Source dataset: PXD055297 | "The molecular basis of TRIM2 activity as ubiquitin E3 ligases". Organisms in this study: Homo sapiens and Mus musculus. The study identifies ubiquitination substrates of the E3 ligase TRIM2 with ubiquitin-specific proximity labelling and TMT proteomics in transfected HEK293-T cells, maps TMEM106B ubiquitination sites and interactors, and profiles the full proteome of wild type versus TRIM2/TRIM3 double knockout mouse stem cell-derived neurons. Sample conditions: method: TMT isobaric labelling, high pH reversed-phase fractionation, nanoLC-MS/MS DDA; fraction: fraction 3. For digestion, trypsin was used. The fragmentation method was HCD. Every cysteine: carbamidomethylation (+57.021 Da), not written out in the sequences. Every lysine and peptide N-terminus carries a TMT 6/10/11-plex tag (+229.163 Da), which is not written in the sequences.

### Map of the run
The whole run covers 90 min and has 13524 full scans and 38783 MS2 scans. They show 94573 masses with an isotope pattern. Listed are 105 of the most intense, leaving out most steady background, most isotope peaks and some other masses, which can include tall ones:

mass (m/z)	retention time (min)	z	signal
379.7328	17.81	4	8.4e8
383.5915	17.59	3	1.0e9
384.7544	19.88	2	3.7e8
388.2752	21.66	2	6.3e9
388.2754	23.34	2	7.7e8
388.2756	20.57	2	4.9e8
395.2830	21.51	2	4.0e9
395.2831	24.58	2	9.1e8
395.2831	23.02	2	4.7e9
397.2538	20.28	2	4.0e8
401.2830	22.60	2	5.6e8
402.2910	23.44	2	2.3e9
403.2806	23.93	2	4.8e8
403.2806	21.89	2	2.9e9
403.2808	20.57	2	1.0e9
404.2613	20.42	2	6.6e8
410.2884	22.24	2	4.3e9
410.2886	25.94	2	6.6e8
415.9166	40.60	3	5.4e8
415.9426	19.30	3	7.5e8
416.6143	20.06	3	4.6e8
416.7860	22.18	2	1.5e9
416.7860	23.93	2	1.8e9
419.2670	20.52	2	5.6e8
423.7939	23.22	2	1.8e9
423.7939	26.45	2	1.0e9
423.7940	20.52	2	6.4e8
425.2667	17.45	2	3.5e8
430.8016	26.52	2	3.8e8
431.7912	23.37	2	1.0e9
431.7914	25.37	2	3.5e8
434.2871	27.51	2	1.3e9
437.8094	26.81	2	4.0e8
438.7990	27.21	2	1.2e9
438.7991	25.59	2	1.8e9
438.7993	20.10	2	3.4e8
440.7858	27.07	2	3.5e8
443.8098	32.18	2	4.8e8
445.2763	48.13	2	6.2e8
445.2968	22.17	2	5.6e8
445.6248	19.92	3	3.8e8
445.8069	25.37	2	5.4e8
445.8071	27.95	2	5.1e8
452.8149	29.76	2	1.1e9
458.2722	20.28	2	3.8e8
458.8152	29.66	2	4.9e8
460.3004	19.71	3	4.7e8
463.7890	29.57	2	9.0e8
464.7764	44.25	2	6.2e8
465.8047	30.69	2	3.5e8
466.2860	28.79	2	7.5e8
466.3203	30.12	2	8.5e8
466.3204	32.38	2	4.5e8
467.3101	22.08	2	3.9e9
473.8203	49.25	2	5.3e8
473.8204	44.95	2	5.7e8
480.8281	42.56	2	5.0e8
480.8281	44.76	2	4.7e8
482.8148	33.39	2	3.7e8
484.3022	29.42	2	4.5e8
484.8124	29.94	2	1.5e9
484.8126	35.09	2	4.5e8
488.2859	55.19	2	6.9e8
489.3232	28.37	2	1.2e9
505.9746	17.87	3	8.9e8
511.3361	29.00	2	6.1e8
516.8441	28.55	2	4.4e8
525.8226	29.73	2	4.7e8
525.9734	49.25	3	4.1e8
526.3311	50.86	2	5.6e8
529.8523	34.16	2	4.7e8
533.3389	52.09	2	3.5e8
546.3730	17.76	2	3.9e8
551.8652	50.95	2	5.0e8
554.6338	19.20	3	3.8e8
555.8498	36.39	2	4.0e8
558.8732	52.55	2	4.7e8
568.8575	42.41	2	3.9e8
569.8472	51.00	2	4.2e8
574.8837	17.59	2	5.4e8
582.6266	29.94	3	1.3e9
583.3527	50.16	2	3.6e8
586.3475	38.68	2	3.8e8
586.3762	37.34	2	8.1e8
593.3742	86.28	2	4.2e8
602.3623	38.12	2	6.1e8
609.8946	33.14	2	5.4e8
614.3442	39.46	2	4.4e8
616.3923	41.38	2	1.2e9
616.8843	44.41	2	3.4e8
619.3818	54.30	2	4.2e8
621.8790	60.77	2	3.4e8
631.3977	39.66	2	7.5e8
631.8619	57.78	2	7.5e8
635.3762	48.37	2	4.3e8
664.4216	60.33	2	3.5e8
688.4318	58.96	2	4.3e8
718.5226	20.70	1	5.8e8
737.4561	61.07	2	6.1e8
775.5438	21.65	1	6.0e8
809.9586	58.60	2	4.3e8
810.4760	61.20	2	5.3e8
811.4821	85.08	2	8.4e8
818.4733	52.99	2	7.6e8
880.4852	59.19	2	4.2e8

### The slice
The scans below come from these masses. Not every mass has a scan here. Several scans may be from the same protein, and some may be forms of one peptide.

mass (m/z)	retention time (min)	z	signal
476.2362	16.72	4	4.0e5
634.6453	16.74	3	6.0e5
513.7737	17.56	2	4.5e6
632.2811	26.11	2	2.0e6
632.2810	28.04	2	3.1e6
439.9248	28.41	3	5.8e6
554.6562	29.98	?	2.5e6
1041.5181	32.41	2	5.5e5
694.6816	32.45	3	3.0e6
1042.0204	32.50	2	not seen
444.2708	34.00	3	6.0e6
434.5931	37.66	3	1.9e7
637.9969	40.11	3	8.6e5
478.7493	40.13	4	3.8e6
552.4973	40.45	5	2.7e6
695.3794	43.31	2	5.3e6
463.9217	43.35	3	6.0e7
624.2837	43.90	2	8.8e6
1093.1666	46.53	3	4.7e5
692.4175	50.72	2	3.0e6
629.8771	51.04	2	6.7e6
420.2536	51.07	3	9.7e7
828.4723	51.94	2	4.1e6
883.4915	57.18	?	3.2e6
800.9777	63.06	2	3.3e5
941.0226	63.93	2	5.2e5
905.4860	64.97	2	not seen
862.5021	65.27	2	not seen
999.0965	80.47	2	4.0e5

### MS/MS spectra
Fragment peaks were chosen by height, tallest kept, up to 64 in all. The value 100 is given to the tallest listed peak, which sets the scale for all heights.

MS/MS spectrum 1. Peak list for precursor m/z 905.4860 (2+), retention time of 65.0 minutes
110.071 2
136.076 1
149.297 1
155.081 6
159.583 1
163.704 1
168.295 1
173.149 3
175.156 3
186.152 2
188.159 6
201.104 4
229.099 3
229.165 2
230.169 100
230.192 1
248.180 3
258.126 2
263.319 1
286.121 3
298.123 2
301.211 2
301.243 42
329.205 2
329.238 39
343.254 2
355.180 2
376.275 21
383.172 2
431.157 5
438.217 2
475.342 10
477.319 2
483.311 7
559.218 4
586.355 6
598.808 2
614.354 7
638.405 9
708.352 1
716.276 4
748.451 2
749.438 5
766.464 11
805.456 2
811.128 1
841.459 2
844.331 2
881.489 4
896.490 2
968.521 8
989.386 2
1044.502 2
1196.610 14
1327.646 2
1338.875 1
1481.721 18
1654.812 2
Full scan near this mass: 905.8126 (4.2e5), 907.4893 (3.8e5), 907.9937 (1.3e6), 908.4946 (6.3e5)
Labelled peaks: 136.08: immonium Y; 155.08: int PG; 201.10: int MP-CO; 229.10: int MP; 230.17: intact tag; 286.12: int PGM; 301.24: a1; 329.24: b1; 376.28: y1; 383.17: int PGMP; 431.16: int PMSD; 475.34: y2; 483.31: b3; 559.22: int PMSDQ; 586.36: a4; 598.81: y8^2; 614.35: b4; 638.41: y3; 748.45: y4-H2O; 749.44: y4-NH3; 766.46: y4; 881.49: y5; 968.52: y6; 1044.50: b8; 1196.61: y8; 1327.65: y9; 1481.72: y11
Leading candidate: VPGMPMSDQYVK, secure, 99%
Source protein: AP-3 complex subunit delta-1 (Ap3d1, O54774)

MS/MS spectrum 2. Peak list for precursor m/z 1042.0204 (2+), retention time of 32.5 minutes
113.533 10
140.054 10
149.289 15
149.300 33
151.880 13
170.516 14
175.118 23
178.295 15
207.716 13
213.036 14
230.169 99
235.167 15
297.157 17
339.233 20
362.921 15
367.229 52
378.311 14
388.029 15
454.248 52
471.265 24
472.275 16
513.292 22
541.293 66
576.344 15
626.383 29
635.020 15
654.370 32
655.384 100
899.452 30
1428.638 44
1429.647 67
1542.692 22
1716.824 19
Labelled peaks: 175.12: y1; 230.17: intact tag; 339.23: a1; 367.23: b1; 471.27: y4; 513.29: a3; 541.29: b3; 654.37: b4; 655.38: y6; 899.45: y8; 1428.64: y13; 1429.65: y13 M+1
Leading candidate: HSSLPTESDEDIAPAQR selected as M+1, probable, 90%
Source protein: AP-3 complex subunit delta-1 (Ap3d1, O54774)

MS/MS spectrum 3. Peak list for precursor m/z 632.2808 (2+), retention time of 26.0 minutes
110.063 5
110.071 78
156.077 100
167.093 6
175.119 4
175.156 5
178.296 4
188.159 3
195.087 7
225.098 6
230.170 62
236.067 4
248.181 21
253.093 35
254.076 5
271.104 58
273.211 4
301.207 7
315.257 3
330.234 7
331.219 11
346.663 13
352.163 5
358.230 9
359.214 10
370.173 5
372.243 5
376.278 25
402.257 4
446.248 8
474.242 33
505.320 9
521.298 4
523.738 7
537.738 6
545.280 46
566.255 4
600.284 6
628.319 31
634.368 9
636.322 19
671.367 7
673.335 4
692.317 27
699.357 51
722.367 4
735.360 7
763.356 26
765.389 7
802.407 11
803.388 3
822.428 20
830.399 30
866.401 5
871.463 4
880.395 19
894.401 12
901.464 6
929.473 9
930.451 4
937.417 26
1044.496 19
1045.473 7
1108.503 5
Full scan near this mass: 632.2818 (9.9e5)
Labelled peaks: 110.07: immonium H; 156.08: y1; 230.17: intact tag; 253.09: y2-H2O; 271.10: y2; 331.22: a1; 352.16: y3-H2O; 359.21: b1; 370.17: y3; 446.25: a2; 474.24: b2; 545.28: b3; 600.28: precursor-CH4SO^2; 628.32: b4-CH4SO; 692.32: b4; 699.36: b5-CH4SO; 735.36: a5; 763.36: b5; 830.40: b6-CH4SO; 866.40: a6; 894.40: b6; 1044.50: b8-CH4SO; 1108.50: b8
Leading candidate: EDAM(ox)AMVDH, secure, 99%
Source protein: Matrin-3 (Matr3, Q8K310)

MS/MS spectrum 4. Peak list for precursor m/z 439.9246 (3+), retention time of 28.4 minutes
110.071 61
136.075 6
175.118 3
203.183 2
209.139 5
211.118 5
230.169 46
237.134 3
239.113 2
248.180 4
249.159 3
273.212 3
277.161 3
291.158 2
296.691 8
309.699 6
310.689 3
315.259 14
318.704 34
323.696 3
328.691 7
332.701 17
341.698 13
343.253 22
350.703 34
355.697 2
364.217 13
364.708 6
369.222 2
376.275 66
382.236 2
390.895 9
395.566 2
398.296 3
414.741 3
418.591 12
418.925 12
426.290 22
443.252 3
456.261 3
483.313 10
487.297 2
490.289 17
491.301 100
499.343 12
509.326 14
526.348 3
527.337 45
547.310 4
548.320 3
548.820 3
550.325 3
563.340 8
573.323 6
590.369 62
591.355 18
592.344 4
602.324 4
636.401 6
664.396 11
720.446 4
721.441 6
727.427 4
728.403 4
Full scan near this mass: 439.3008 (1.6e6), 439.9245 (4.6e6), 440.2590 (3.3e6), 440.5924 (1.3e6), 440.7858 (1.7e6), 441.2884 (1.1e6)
Labelled peaks: 110.07: immonium H; 209.14: int HV-CO; 211.12: int TH-CO; 230.17: intact tag; 237.13: int HV; 239.11: int TH; 315.26: a1; 343.25: b1; 355.70: b4-H2O^2; 364.22: y4^2; 376.28: y1; 414.74: y5^2; 418.59: precursor-CH4SO^3; 418.93: precursor-CH4SO^3 M+1; 426.29: b2-CH4SO; 490.29: b2; 491.30: y2; 527.34: b3-CH4SO; 563.34: a3; 573.32: b3-H2O; 590.37: y3; 664.40: b4-CH4SO; 727.43: y4
Leading candidate: LM(ox)THVDK, secure, 99%
Source protein: AP-3 complex subunit delta-1 (Ap3d1, O54774)

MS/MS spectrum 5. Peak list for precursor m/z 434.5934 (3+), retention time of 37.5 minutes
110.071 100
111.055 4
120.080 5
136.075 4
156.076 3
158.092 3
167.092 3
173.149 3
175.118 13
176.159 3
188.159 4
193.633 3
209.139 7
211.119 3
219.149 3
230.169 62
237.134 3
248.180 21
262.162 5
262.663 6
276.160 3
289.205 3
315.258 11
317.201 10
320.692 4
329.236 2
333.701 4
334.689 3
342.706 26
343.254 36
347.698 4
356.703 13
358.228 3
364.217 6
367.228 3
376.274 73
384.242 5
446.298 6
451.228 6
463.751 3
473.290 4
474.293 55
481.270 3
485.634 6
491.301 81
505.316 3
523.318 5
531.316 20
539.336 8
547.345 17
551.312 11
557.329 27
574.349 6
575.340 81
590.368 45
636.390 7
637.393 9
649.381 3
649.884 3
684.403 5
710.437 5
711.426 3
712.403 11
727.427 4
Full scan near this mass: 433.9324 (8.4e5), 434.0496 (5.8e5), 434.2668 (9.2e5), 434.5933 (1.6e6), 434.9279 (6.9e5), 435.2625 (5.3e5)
Compared with scan 4, the neutral mass is about 15.99 Da lighter. Shared peaks include scan 4's b1, y1, y2, y3, y4 and y4^2. Shifted by that mass: that scan's b2 to 474.29.
Labelled peaks: 110.07: immonium H; 209.14: int HV-CO; 230.17: intact tag; 237.13: int HV; 315.26: a1; 343.25: b1; 347.70: b4-H2O^2; 356.70: b4^2; 364.22: y4^2; 376.27: y1; 446.30: a2; 463.75: b6^2; 473.29: y2-H2O; 474.29: b2; 491.30: y2; 547.35: a3; 557.33: b3-H2O; 575.34: b3; 590.37: y3; 684.40: a4; 712.40: b4; 727.43: y4
Leading candidate: LMTHVDK, secure, 99%
Source protein: AP-3 complex subunit delta-1 (Ap3d1, O54774)

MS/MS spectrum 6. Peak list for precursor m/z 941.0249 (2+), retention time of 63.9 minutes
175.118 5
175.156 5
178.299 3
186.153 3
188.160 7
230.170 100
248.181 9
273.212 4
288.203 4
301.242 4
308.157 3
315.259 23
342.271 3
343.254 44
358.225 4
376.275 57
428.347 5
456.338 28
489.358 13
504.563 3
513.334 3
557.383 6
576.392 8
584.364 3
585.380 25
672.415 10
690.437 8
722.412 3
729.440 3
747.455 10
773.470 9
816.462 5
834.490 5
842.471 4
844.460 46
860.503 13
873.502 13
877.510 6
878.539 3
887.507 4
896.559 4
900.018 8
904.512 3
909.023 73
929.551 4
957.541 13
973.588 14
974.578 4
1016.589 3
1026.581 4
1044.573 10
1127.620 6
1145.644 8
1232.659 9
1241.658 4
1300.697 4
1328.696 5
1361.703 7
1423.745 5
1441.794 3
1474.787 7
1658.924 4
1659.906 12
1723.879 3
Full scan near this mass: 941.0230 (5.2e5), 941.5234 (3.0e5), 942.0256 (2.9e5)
Labelled peaks: 230.17: intact tag; 315.26: a1; 343.25: b1; 376.28: y1; 428.35: a2; 456.34: b2; 489.36: y2; 557.38: a3; 576.39: y3; 585.38: b3; 672.42: b4; 690.44: y4; 729.44: b5; 773.47: y5-CH4SO; 816.46: a6; 844.46: b6; 860.50: y6-CH4SO; 909.02: precursor-CH4SO^2; 929.55: a7; 957.54: b7; 973.59: y7-CH4SO; 1016.59: a8; 1044.57: b8; 1127.62: b9-CH4SO; 1241.66: b10-CH4SO; 1328.70: b11-CH4SO; 1361.70: y11-CH4SO; 1474.79: y12-CH4SO
Leading candidate: LLESGDLSM(ox)NSIK, secure, 99%
Source protein: AP-3 complex subunit delta-1 (Ap3d1, O54774)

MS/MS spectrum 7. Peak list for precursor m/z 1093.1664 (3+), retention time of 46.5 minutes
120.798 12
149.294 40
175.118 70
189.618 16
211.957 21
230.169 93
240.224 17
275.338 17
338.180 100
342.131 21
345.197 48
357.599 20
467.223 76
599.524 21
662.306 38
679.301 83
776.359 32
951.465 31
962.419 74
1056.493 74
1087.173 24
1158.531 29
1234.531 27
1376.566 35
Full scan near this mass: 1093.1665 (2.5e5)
Labelled peaks: 175.12: y1; 230.17: intact tag; 338.18: y2; 345.20: b1; 467.22: y3; 679.30: y5; 776.36: b5; 962.42: b7; 1056.49: y8; 1234.53: b18-NH3^2; 1376.57: b11
Leading candidate: DTSENADGQNDENKEDYTIPDEYR selected as M+1, probable, 85%; else something unlisted, outside chance, 15%
Source protein: Matrin-3 (Matr3, Q8K310)

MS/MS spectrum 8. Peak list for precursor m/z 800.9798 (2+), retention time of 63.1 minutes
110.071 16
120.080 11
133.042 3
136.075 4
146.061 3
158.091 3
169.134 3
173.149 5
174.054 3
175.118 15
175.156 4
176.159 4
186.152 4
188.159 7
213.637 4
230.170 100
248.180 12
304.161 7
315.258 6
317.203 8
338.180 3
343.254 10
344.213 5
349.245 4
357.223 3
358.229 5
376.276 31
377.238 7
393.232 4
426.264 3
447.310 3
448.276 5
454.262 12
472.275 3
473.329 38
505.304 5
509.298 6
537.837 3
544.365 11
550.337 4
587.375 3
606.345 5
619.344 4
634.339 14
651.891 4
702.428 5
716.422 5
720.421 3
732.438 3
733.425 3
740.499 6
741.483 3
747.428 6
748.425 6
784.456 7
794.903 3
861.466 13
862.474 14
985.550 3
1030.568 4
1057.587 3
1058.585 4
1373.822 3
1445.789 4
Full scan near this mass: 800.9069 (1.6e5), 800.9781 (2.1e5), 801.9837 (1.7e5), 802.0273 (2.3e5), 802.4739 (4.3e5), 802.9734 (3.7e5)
Labelled peaks: 120.08: immonium F; 230.17: intact tag; 349.25: a1; 376.28: y1; 377.24: b1; 448.28: b2; 473.33: y2; 544.37: y3; 606.35: a4; 634.34: b4; 747.43: b5; 861.47: b6; 862.47: b6 M+1; 1057.59: b8
Leading candidate: FAGELNPVAPK, secure, 99%
Source protein: AP-3 complex subunit delta-1 (Ap3d1, O54774)

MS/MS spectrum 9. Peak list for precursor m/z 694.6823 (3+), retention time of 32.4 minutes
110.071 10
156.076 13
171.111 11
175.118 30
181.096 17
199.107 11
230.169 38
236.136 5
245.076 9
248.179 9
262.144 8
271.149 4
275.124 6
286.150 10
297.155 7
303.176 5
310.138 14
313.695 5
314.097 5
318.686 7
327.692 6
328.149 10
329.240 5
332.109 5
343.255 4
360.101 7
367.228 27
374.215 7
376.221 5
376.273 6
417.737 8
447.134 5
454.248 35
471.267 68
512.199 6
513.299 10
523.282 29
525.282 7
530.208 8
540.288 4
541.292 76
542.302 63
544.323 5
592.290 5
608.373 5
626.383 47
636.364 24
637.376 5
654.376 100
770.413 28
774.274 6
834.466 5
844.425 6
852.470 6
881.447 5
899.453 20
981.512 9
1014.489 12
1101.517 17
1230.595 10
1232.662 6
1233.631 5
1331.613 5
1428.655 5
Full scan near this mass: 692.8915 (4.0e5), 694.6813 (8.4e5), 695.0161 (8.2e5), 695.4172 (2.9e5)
Labelled peaks: 110.07: immonium H; 171.11: int PT-CO; 175.12: y1; 181.10: int PT-H2O; 199.11: int PT; 230.17: intact tag; 236.14: y4^2; 245.08: int DE; 262.14: b3-H2O^2; 271.15: b3^2; 286.15: y2-NH3; 297.16: int PAQ; 303.18: y2; 310.14: int PTE-H2O; 314.10: int ESD-H2O; 318.69: b4-H2O^2; 327.69: b4^2; 328.15: int PTE; 332.11: int ESD; 360.10: int DED; 367.23: b1; 374.22: y3; 376.22: b5^2; 417.74: b6-H2O^2; 447.13: int SDED; 471.27: y4; 513.30: a3; 523.28: b3-H2O; 525.28: y5-NH3; 530.21: int PTESD; 541.29: b3; 542.30: y5; 592.29: b9^2; 626.38: a4; 636.36: b4-H2O; 654.38: b4; 770.41: y7; 834.47: b6-H2O; 852.47: b6; 881.45: y8-H2O; 899.45: y8; 981.51: b7; 1014.49: y9; 1101.52: y10; 1331.61: y12; 1428.66: y13
Leading candidate: HSSLPTESDEDIAPAQR, secure, 99%
Source protein: AP-3 complex subunit delta-1 (Ap3d1, O54774)

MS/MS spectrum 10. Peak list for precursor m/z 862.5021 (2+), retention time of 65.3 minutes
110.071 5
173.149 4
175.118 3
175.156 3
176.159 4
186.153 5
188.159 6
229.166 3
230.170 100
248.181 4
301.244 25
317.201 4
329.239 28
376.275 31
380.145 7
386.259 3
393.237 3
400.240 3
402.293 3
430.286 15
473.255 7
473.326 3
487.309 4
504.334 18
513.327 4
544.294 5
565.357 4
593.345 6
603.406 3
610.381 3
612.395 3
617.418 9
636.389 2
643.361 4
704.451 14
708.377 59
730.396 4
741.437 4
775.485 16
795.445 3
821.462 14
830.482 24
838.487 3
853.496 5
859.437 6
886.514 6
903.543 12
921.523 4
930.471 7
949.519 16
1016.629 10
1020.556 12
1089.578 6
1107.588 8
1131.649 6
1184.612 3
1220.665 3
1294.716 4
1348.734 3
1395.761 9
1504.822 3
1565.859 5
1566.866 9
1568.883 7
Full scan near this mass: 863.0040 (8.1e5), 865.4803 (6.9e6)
Labelled peaks: 230.17: intact tag; 301.24: a1; 329.24: b1; 376.28: y1; 380.15: int TYD; 402.29: a2; 430.29: b2; 487.31: y2-NH3; 504.33: y2; 565.36: a3; 593.35: b3; 617.42: y3; 704.45: y4; 708.38: b4; 775.49: y5; 821.46: b5; 853.50: precursor-H2O^2; 886.51: y6-NH3; 903.54: y6; 921.52: a6; 949.52: b6; 1016.63: y7; 1020.56: b7; 1089.58: b8-H2O; 1107.59: b8; 1131.65: y8; 1220.67: b9; 1294.72: y9; 1348.73: b10; 1395.76: y10
Leading candidate: VTYDIQASLQK, secure, 99%
Source protein: AP-3 complex subunit delta-1 (Ap3d1, O54774)

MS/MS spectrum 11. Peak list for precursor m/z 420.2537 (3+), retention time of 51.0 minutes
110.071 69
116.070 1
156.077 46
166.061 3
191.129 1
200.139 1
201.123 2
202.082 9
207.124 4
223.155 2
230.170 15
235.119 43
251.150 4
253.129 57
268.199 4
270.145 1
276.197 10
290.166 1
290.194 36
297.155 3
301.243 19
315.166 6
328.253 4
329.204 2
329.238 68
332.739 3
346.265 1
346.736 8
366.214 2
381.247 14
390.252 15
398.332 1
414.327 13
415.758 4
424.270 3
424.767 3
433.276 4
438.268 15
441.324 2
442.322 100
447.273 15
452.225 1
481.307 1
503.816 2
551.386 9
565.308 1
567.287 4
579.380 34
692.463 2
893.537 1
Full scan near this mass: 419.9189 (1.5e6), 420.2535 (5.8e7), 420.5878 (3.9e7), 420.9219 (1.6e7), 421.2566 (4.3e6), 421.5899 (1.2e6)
Labelled peaks: 110.07: immonium H; 156.08: y1; 201.12: int LS; 202.08: int SN; 223.16: int IH-CO; 230.17: intact tag; 235.12: y2-H2O; 251.15: int IH; 253.13: y2; 290.19: b3^2; 297.16: int LSN-H2O; 301.24: a1; 315.17: int LSN; 329.24: b1; 346.74: b4^2; 366.21: y3; 381.25: b5-H2O^2; 390.25: b5^2; 414.33: a2; 438.27: b6-H2O^2; 442.32: b2; 447.27: b6^2; 452.23: int HLSN; 503.82: b7^2; 551.39: a3; 567.29: y5; 579.38: b3; 692.46: b4; 893.54: b6
Leading candidate: VIHLSNLPH, secure, 99%
Source protein: Matrin-3 (Matr3, Q8K310)

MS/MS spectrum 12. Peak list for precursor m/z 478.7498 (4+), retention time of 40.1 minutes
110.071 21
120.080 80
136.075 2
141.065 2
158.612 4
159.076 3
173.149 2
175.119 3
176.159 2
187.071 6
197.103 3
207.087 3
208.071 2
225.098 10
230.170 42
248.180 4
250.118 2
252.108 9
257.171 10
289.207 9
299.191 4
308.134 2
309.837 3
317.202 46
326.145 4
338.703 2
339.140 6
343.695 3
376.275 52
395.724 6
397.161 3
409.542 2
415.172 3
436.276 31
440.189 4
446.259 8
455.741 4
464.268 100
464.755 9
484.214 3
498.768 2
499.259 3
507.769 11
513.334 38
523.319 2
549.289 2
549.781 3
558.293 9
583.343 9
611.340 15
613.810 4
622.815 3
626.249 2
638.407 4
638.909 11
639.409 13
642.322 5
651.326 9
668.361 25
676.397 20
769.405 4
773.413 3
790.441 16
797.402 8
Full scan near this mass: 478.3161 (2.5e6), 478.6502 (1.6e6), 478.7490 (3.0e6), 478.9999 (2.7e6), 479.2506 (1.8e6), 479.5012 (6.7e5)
Labelled peaks: 110.07: immonium H; 120.08: immonium F; 136.08: immonium Y; 159.08: int GE-CO; 187.07: int GE; 197.10: int SH-CO; 207.09: int SH-H2O; 225.10: int SH; 230.17: intact tag; 252.11: int HN; 257.17: y2^2; 289.21: a1; 308.13: int TSH-H2O; 309.84: y5^3; 317.20: b1; 326.15: int TSH; 338.70: y3^2; 339.14: int SHN; 376.28: y1; 395.72: y4^2; 415.17: int HNY; 436.28: a2; 440.19: int TSHN; 446.26: b2-H2O; 455.74: y5-NH3^2; 464.27: b2; 498.77: y6-H2O^2; 499.26: y6-NH3^2; 507.77: y6^2; 513.33: y2; 549.29: y7-H2O^2; 549.78: y7-NH3^2; 558.29: y7^2; 583.34: a3; 611.34: b3; 613.81: y8-H2O^2; 622.82: y8^2; 642.32: y9-H2O^2; 651.33: y9^2; 668.36: b4; 676.40: y3; 769.41: a5; 773.41: y4-NH3; 790.44: y4; 797.40: b5
Leading candidate: SFFGETSHNYHK, secure, 99%
Source protein: Matrin-3 (Matr3, Q8K310)

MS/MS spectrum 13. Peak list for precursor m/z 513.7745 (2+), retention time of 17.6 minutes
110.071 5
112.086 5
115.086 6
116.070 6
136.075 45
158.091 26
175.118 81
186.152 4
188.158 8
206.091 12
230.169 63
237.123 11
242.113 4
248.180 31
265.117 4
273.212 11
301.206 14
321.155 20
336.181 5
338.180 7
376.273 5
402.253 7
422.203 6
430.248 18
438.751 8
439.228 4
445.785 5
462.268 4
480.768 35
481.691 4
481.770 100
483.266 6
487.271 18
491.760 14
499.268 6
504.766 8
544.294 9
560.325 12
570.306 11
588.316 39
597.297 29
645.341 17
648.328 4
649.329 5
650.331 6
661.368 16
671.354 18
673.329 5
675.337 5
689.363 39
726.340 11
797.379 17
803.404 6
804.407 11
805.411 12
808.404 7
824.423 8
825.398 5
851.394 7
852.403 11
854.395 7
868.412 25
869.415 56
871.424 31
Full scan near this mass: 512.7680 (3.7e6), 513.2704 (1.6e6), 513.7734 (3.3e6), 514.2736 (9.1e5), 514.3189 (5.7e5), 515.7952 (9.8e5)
Labelled peaks: 112.09: immonium R-NH3; 136.08: immonium Y; 158.09: y1-NH3; 175.12: y1; 230.17: intact tag; 273.21: a1; 301.21: b1; 321.16: y2-NH3; 338.18: y2; 402.25: a2; 422.20: y3-NH3; 430.25: b2; 439.23: y3; 487.27: b3; 504.77: precursor-H2O^2; 560.33: a4; 570.31: b4-H2O; 588.32: b4; 597.30: y5; 661.37: a5; 671.35: b5-H2O; 689.36: b5; 726.34: y6
Leading candidate: AEGTTYR, secure, 99%
Source protein: AP-3 complex subunit delta-1 (Ap3d1, O54774)

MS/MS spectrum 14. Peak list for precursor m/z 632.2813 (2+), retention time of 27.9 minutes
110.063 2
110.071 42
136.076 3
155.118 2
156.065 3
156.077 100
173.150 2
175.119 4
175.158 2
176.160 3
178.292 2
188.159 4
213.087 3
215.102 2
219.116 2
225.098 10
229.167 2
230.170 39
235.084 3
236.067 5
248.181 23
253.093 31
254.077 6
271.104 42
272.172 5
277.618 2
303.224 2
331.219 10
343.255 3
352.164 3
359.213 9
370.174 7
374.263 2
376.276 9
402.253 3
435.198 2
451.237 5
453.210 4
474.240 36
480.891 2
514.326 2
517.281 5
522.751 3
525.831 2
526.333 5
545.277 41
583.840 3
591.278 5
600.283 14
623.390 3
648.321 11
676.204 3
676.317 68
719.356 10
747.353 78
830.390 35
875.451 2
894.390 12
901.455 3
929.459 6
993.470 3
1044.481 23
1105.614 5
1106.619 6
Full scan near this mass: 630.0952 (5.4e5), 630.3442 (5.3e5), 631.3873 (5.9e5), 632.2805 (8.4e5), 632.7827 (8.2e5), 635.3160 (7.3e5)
The same precursor as scan 3, but 2 min later. A modification may sit on another residue here, which would move the fragments between the two sites. Shared peaks include that scan's b1, b2, b3, b6, y1, y2 and y3.
Labelled peaks: 110.07: immonium H; 156.08: y1; 215.10: int VD; 230.17: intact tag; 253.09: y2-H2O; 271.10: y2; 331.22: a1; 352.16: y3-H2O; 359.21: b1; 370.17: y3; 453.21: y4-CH4SO; 474.24: b2; 517.28: a3; 545.28: b3; 600.28: precursor-CH4SO^2; 648.32: a4; 676.32: b4; 719.36: a5; 747.35: b5; 830.39: b6-CH4SO; 894.39: b6; 929.46: b7-CH4SO; 1044.48: b8-CH4SO
Leading candidate: EDAMAM(ox)VDH, secure, 99%
Source protein: Matrin-3 (Matr3, Q8K310)

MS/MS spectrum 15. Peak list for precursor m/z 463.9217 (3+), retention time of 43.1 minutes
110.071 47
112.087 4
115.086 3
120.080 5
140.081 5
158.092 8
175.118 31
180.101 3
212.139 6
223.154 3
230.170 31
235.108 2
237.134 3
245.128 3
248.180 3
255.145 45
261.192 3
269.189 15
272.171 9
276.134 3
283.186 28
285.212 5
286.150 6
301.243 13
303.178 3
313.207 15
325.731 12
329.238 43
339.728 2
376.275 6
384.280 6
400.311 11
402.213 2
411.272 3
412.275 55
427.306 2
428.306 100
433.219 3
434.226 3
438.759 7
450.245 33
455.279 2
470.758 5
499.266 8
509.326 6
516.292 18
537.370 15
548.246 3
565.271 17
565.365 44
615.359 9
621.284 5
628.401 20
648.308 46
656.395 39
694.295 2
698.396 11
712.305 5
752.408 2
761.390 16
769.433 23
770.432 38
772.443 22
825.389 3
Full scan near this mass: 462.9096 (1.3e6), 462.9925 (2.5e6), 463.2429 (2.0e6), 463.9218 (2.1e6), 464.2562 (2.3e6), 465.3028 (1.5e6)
Labelled peaks: 110.07: immonium H; 112.09: immonium R-NH3; 120.08: immonium F; 158.09: y1-NH3; 175.12: y1; 230.17: intact tag; 237.13: int VH; 276.13: int FQ; 283.19: b3^2; 286.15: y2-NH3; 301.24: a1; 303.18: y2; 329.24: b1; 339.73: b4^2; 400.31: a2; 428.31: b2; 433.22: y3-NH3; 450.25: y3; 470.76: b6^2; 537.37: a3; 548.25: y4-NH3; 565.27: y4; 565.37: b3; 648.31: y5-CH4SO; 694.30: y5-H2O; 712.31: y5; 761.39: y6-CH4SO; 825.39: y6
Leading candidate: VVHIM(ox)DFQR, secure, 99%
Source protein: Matrin-3 (Matr3, Q8K310)

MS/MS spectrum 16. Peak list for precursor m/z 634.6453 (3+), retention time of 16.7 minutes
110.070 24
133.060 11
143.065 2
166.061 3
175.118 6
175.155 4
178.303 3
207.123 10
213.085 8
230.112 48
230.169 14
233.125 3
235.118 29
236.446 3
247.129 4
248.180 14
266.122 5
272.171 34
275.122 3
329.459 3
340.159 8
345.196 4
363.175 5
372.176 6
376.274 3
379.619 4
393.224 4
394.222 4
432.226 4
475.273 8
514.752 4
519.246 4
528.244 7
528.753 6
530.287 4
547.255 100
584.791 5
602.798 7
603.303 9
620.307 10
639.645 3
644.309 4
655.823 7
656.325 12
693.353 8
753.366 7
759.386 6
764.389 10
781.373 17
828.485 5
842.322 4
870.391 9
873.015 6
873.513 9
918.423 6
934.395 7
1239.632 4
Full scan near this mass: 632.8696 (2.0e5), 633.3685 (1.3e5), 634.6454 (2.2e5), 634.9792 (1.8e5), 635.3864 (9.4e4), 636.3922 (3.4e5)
Labelled peaks: 110.07: immonium H; 133.06: y1; 207.12: int PH-CO; 213.09: y2-NH3; 230.11: y2; 230.17: intact tag; 235.12: int PH; 247.13: int HH-CO; 266.12: int HQ; 275.12: int HH; 340.16: y3-H2O; 345.20: b1; 363.18: int PHQ; 372.18: int PHH; 393.22: int HLAA; 432.23: b2; 519.25: b7-H2O^2; 528.24: b7^2; 547.26: b3; 584.79: b8^2; 620.31: b9^2; 644.31: b4; 655.82: b10^2; 693.35: int PHHHLA; 753.37: a5; 781.37: b5; 918.42: b6
Leading candidate: DSDPHHHLAAPHQPN, secure, 99%
Source protein: Sentrin-specific protease 1 (Senp1, P59110)

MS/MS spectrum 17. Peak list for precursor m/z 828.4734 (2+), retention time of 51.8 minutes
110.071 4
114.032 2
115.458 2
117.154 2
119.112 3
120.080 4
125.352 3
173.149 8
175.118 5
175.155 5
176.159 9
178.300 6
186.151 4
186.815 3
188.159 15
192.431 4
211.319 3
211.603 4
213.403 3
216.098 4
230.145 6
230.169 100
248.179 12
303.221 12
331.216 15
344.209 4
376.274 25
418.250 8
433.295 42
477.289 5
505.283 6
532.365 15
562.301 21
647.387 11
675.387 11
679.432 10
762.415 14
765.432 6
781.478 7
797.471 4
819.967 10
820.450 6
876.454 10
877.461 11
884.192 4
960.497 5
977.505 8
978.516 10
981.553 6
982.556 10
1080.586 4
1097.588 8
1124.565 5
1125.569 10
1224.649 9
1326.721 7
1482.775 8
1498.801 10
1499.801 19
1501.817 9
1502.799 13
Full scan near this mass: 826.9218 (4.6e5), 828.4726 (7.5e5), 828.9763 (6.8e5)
Labelled peaks: 120.08: immonium F; 230.17: intact tag; 303.22: a1; 331.22: b1; 376.27: y1; 418.25: b2; 433.30: y2; 477.29: a3; 505.28: b3; 532.37: y3; 562.30: b4; 647.39: a5; 675.39: b5; 679.43: y4; 762.42: b6; 876.45: b7; 877.46: b7 M+1; 977.51: b8; 978.52: b8 M+1; 981.55: y7; 1124.57: b9
Leading candidate: TSSGLSNTFVGK, secure, 99%
Source protein: Sentrin-specific protease 1 (Senp1, P59110)

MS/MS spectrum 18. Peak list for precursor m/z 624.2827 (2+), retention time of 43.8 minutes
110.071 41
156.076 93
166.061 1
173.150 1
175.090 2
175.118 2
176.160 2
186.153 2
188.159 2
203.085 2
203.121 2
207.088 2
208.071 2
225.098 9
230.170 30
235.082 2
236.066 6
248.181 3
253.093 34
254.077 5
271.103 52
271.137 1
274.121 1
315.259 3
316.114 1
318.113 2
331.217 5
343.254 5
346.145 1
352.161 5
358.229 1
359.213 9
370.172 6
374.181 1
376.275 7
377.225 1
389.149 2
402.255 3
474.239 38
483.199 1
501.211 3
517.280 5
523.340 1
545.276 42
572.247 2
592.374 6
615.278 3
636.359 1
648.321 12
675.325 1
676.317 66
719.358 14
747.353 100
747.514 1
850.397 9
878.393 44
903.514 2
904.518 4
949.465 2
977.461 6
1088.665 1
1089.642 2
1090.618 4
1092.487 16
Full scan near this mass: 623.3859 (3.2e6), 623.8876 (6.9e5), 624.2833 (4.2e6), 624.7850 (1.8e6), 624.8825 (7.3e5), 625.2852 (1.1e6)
Against scan 3, the neutral mass is about 16.00 Da lighter. Shared peaks include scan 3's b1, b2, b3, y1, y2 and y3. Shifted by that mass: scan 3's b4 to 676.32, b5 to 747.35, b6 to 878.39, b8 to 1092.49.
Labelled peaks: 110.07: immonium H; 156.08: y1; 175.09: int AM-CO; 203.09: int AM; 230.17: intact tag; 253.09: y2-H2O; 271.10: y2; 274.12: int AMA; 318.11: int DAM; 331.22: a1; 346.15: int MVD; 352.16: y3-H2O; 359.21: b1; 370.17: y3; 389.15: int DAMA; 474.24: b2; 483.20: y4-H2O; 501.21: y4; 517.28: a3; 545.28: b3; 572.25: y5; 615.28: precursor-H2O^2; 648.32: a4; 676.32: b4; 719.36: a5; 747.35: b5; 850.40: a6; 878.39: b6; 949.47: a7; 977.46: b7; 1092.49: b8
Leading candidate: EDAMAMVDH, secure, 99%
Source protein: Matrin-3 (Matr3, Q8K310)

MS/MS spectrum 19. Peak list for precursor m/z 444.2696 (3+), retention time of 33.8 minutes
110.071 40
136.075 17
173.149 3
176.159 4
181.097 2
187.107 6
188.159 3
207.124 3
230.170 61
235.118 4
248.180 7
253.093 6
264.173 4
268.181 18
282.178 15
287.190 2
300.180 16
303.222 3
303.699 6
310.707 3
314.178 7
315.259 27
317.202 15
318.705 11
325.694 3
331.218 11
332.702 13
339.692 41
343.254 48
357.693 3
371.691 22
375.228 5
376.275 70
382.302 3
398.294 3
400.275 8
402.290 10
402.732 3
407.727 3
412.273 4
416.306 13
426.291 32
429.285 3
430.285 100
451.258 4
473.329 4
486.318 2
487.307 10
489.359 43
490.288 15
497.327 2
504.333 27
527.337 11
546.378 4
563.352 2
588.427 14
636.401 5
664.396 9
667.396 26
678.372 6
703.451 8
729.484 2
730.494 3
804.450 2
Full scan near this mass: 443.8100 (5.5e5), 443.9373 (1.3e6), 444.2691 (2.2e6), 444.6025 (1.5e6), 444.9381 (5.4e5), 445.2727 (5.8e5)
Labelled peaks: 110.07: immonium H; 136.08: immonium Y; 207.12: int PH-CO; 230.17: intact tag; 235.12: int PH; 317.20: b1; 332.70: b4^2; 376.28: y1; 402.29: a2; 402.73: y4^2; 412.27: b2-H2O; 430.29: b2; 451.26: y5^2; 487.31: y2-NH3; 504.33: y2; 527.34: b3; 636.40: a4; 664.40: b4; 667.40: y3; 804.45: y4
Leading candidate: SLPHYQK, secure, 99%
Source protein: Matrin-3 (Matr3, Q8K310)

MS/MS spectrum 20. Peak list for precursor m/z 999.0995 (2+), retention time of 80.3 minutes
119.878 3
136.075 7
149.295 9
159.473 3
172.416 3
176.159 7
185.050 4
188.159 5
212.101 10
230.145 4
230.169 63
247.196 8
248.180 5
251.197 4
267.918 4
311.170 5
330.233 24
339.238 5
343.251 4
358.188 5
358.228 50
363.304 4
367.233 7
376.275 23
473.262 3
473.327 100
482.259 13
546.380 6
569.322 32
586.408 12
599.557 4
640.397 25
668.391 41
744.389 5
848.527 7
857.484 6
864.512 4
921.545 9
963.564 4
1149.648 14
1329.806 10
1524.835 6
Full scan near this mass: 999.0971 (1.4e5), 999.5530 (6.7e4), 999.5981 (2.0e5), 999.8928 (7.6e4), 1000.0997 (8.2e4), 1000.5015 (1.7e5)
Labelled peaks: 136.08: immonium Y; 212.10: int PN; 230.17: intact tag; 311.17: int PNV; 330.23: a1; 358.23: b1; 367.23: int PVGI; 376.28: y1; 473.33: y2; 482.26: int PVGID; 569.32: b3; 586.41: y3; 640.40: a4; 668.39: b4; 864.51: b6; 921.55: b7; 963.56: y6; 1149.65: b9; 1329.81: y10; 1524.84: b12
Leading candidate: QPNVPVGIDYVIPK, secure, 99%
Source protein: Matrin-3 (Matr3, Q8K310)

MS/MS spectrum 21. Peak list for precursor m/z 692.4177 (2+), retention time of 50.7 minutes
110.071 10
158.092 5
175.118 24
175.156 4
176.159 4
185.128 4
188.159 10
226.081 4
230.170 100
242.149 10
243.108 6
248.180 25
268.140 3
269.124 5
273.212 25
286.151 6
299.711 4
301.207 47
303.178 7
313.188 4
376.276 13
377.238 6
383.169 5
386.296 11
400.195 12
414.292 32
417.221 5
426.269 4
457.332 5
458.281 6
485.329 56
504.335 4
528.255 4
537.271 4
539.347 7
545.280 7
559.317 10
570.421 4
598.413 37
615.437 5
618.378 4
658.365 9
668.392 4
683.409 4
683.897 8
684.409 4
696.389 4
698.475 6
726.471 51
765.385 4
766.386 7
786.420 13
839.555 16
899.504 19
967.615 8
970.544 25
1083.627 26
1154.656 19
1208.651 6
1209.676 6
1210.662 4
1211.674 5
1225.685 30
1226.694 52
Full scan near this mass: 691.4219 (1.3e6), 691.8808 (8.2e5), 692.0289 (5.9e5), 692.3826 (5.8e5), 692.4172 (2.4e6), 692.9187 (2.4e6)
Labelled peaks: 158.09: y1-NH3; 175.12: y1; 185.13: int LA; 230.17: intact tag; 242.15: int LQ; 243.11: int QN; 273.21: a1; 286.15: y2-NH3; 301.21: b1; 303.18: y2; 313.19: int ALQ; 386.30: a2; 400.20: y3-NH3; 414.29: b2; 417.22: y3; 426.27: int LALQ; 457.33: a3; 485.33: b3; 528.26: y4-NH3; 545.28: y4; 570.42: a4; 598.41: b4; 658.37: y5; 683.41: precursor-H2O^2; 683.90: precursor-NH3^2; 698.48: a5; 726.47: b5; 786.42: y6; 839.56: b6; 899.50: y7; 967.62: b7; 970.54: y8; 1083.63: y9
Leading candidate: ALALQLQNQR, secure, 99%
Source protein: Sentrin-specific protease 1 (Senp1, P59110)

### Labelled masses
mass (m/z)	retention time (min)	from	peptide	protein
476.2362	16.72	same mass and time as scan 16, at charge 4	DSDPHHHLAAPHQPN	Senp1
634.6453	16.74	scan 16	DSDPHHHLAAPHQPN	Senp1
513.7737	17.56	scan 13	AEGTTYR	Ap3d1
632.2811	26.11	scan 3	EDAM(ox)AMVDH	Matr3
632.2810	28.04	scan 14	EDAMAM(ox)VDH	Matr3
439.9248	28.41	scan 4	LM(ox)THVDK	Ap3d1
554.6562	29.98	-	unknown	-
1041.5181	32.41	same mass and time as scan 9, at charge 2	HSSLPTESDEDIAPAQR	Ap3d1
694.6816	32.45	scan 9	HSSLPTESDEDIAPAQR	Ap3d1
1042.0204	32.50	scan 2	HSSLPTESDEDIAPAQR selected as M+1	Ap3d1
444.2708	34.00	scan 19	SLPHYQK	Matr3
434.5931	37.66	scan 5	LMTHVDK	Ap3d1
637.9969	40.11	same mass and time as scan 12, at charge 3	SFFGETSHNYHK	Matr3
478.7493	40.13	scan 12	SFFGETSHNYHK	Matr3
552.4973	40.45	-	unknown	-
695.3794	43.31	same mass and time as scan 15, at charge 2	VVHIM(ox)DFQR	Matr3
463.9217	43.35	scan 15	VVHIM(ox)DFQR	Matr3
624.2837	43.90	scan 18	EDAMAMVDH	Matr3
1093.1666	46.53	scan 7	DTSENADGQNDENKEDYTIPDEYR selected as M+1	Matr3
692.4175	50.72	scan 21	ALALQLQNQR	Senp1
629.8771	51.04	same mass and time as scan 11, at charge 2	VIHLSNLPH	Matr3
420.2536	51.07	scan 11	VIHLSNLPH	Matr3
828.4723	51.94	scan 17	TSSGLSNTFVGK	Senp1
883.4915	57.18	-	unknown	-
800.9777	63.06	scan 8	FAGELNPVAPK	Ap3d1
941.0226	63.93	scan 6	LLESGDLSM(ox)NSIK	Ap3d1
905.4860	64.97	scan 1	VPGMPMSDQYVK	Ap3d1
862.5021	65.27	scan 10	VTYDIQASLQK	Ap3d1
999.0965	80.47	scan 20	QPNVPVGIDYVIPK	Matr3

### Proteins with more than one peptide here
- Scans 1, 2, 4, 5, 6, 8, 9, 10 and 13: 7 peptides of AP-3 complex subunit delta-1 (Ap3d1, O54774). These scans cover residues 380-393, 600-610, 715-726, 753-769, 979-989 and 1107-1119 of its 1199 residues.
- Scans 3, 7, 11, 12, 14, 15, 18, 19 and 20: 7 peptides of Matrin-3 (Matr3, Q8K310). These scans cover residues 234-245, 399-407, 497-505, 543-551, 756-779, 784-797 and 822-828 of its 846 residues.
- Scans 16, 17 and 21: 3 peptides of Sentrin-specific protease 1 (Senp1, P59110). These scans cover residues 125-136, 285-299 and 361-370 of its 640 residues.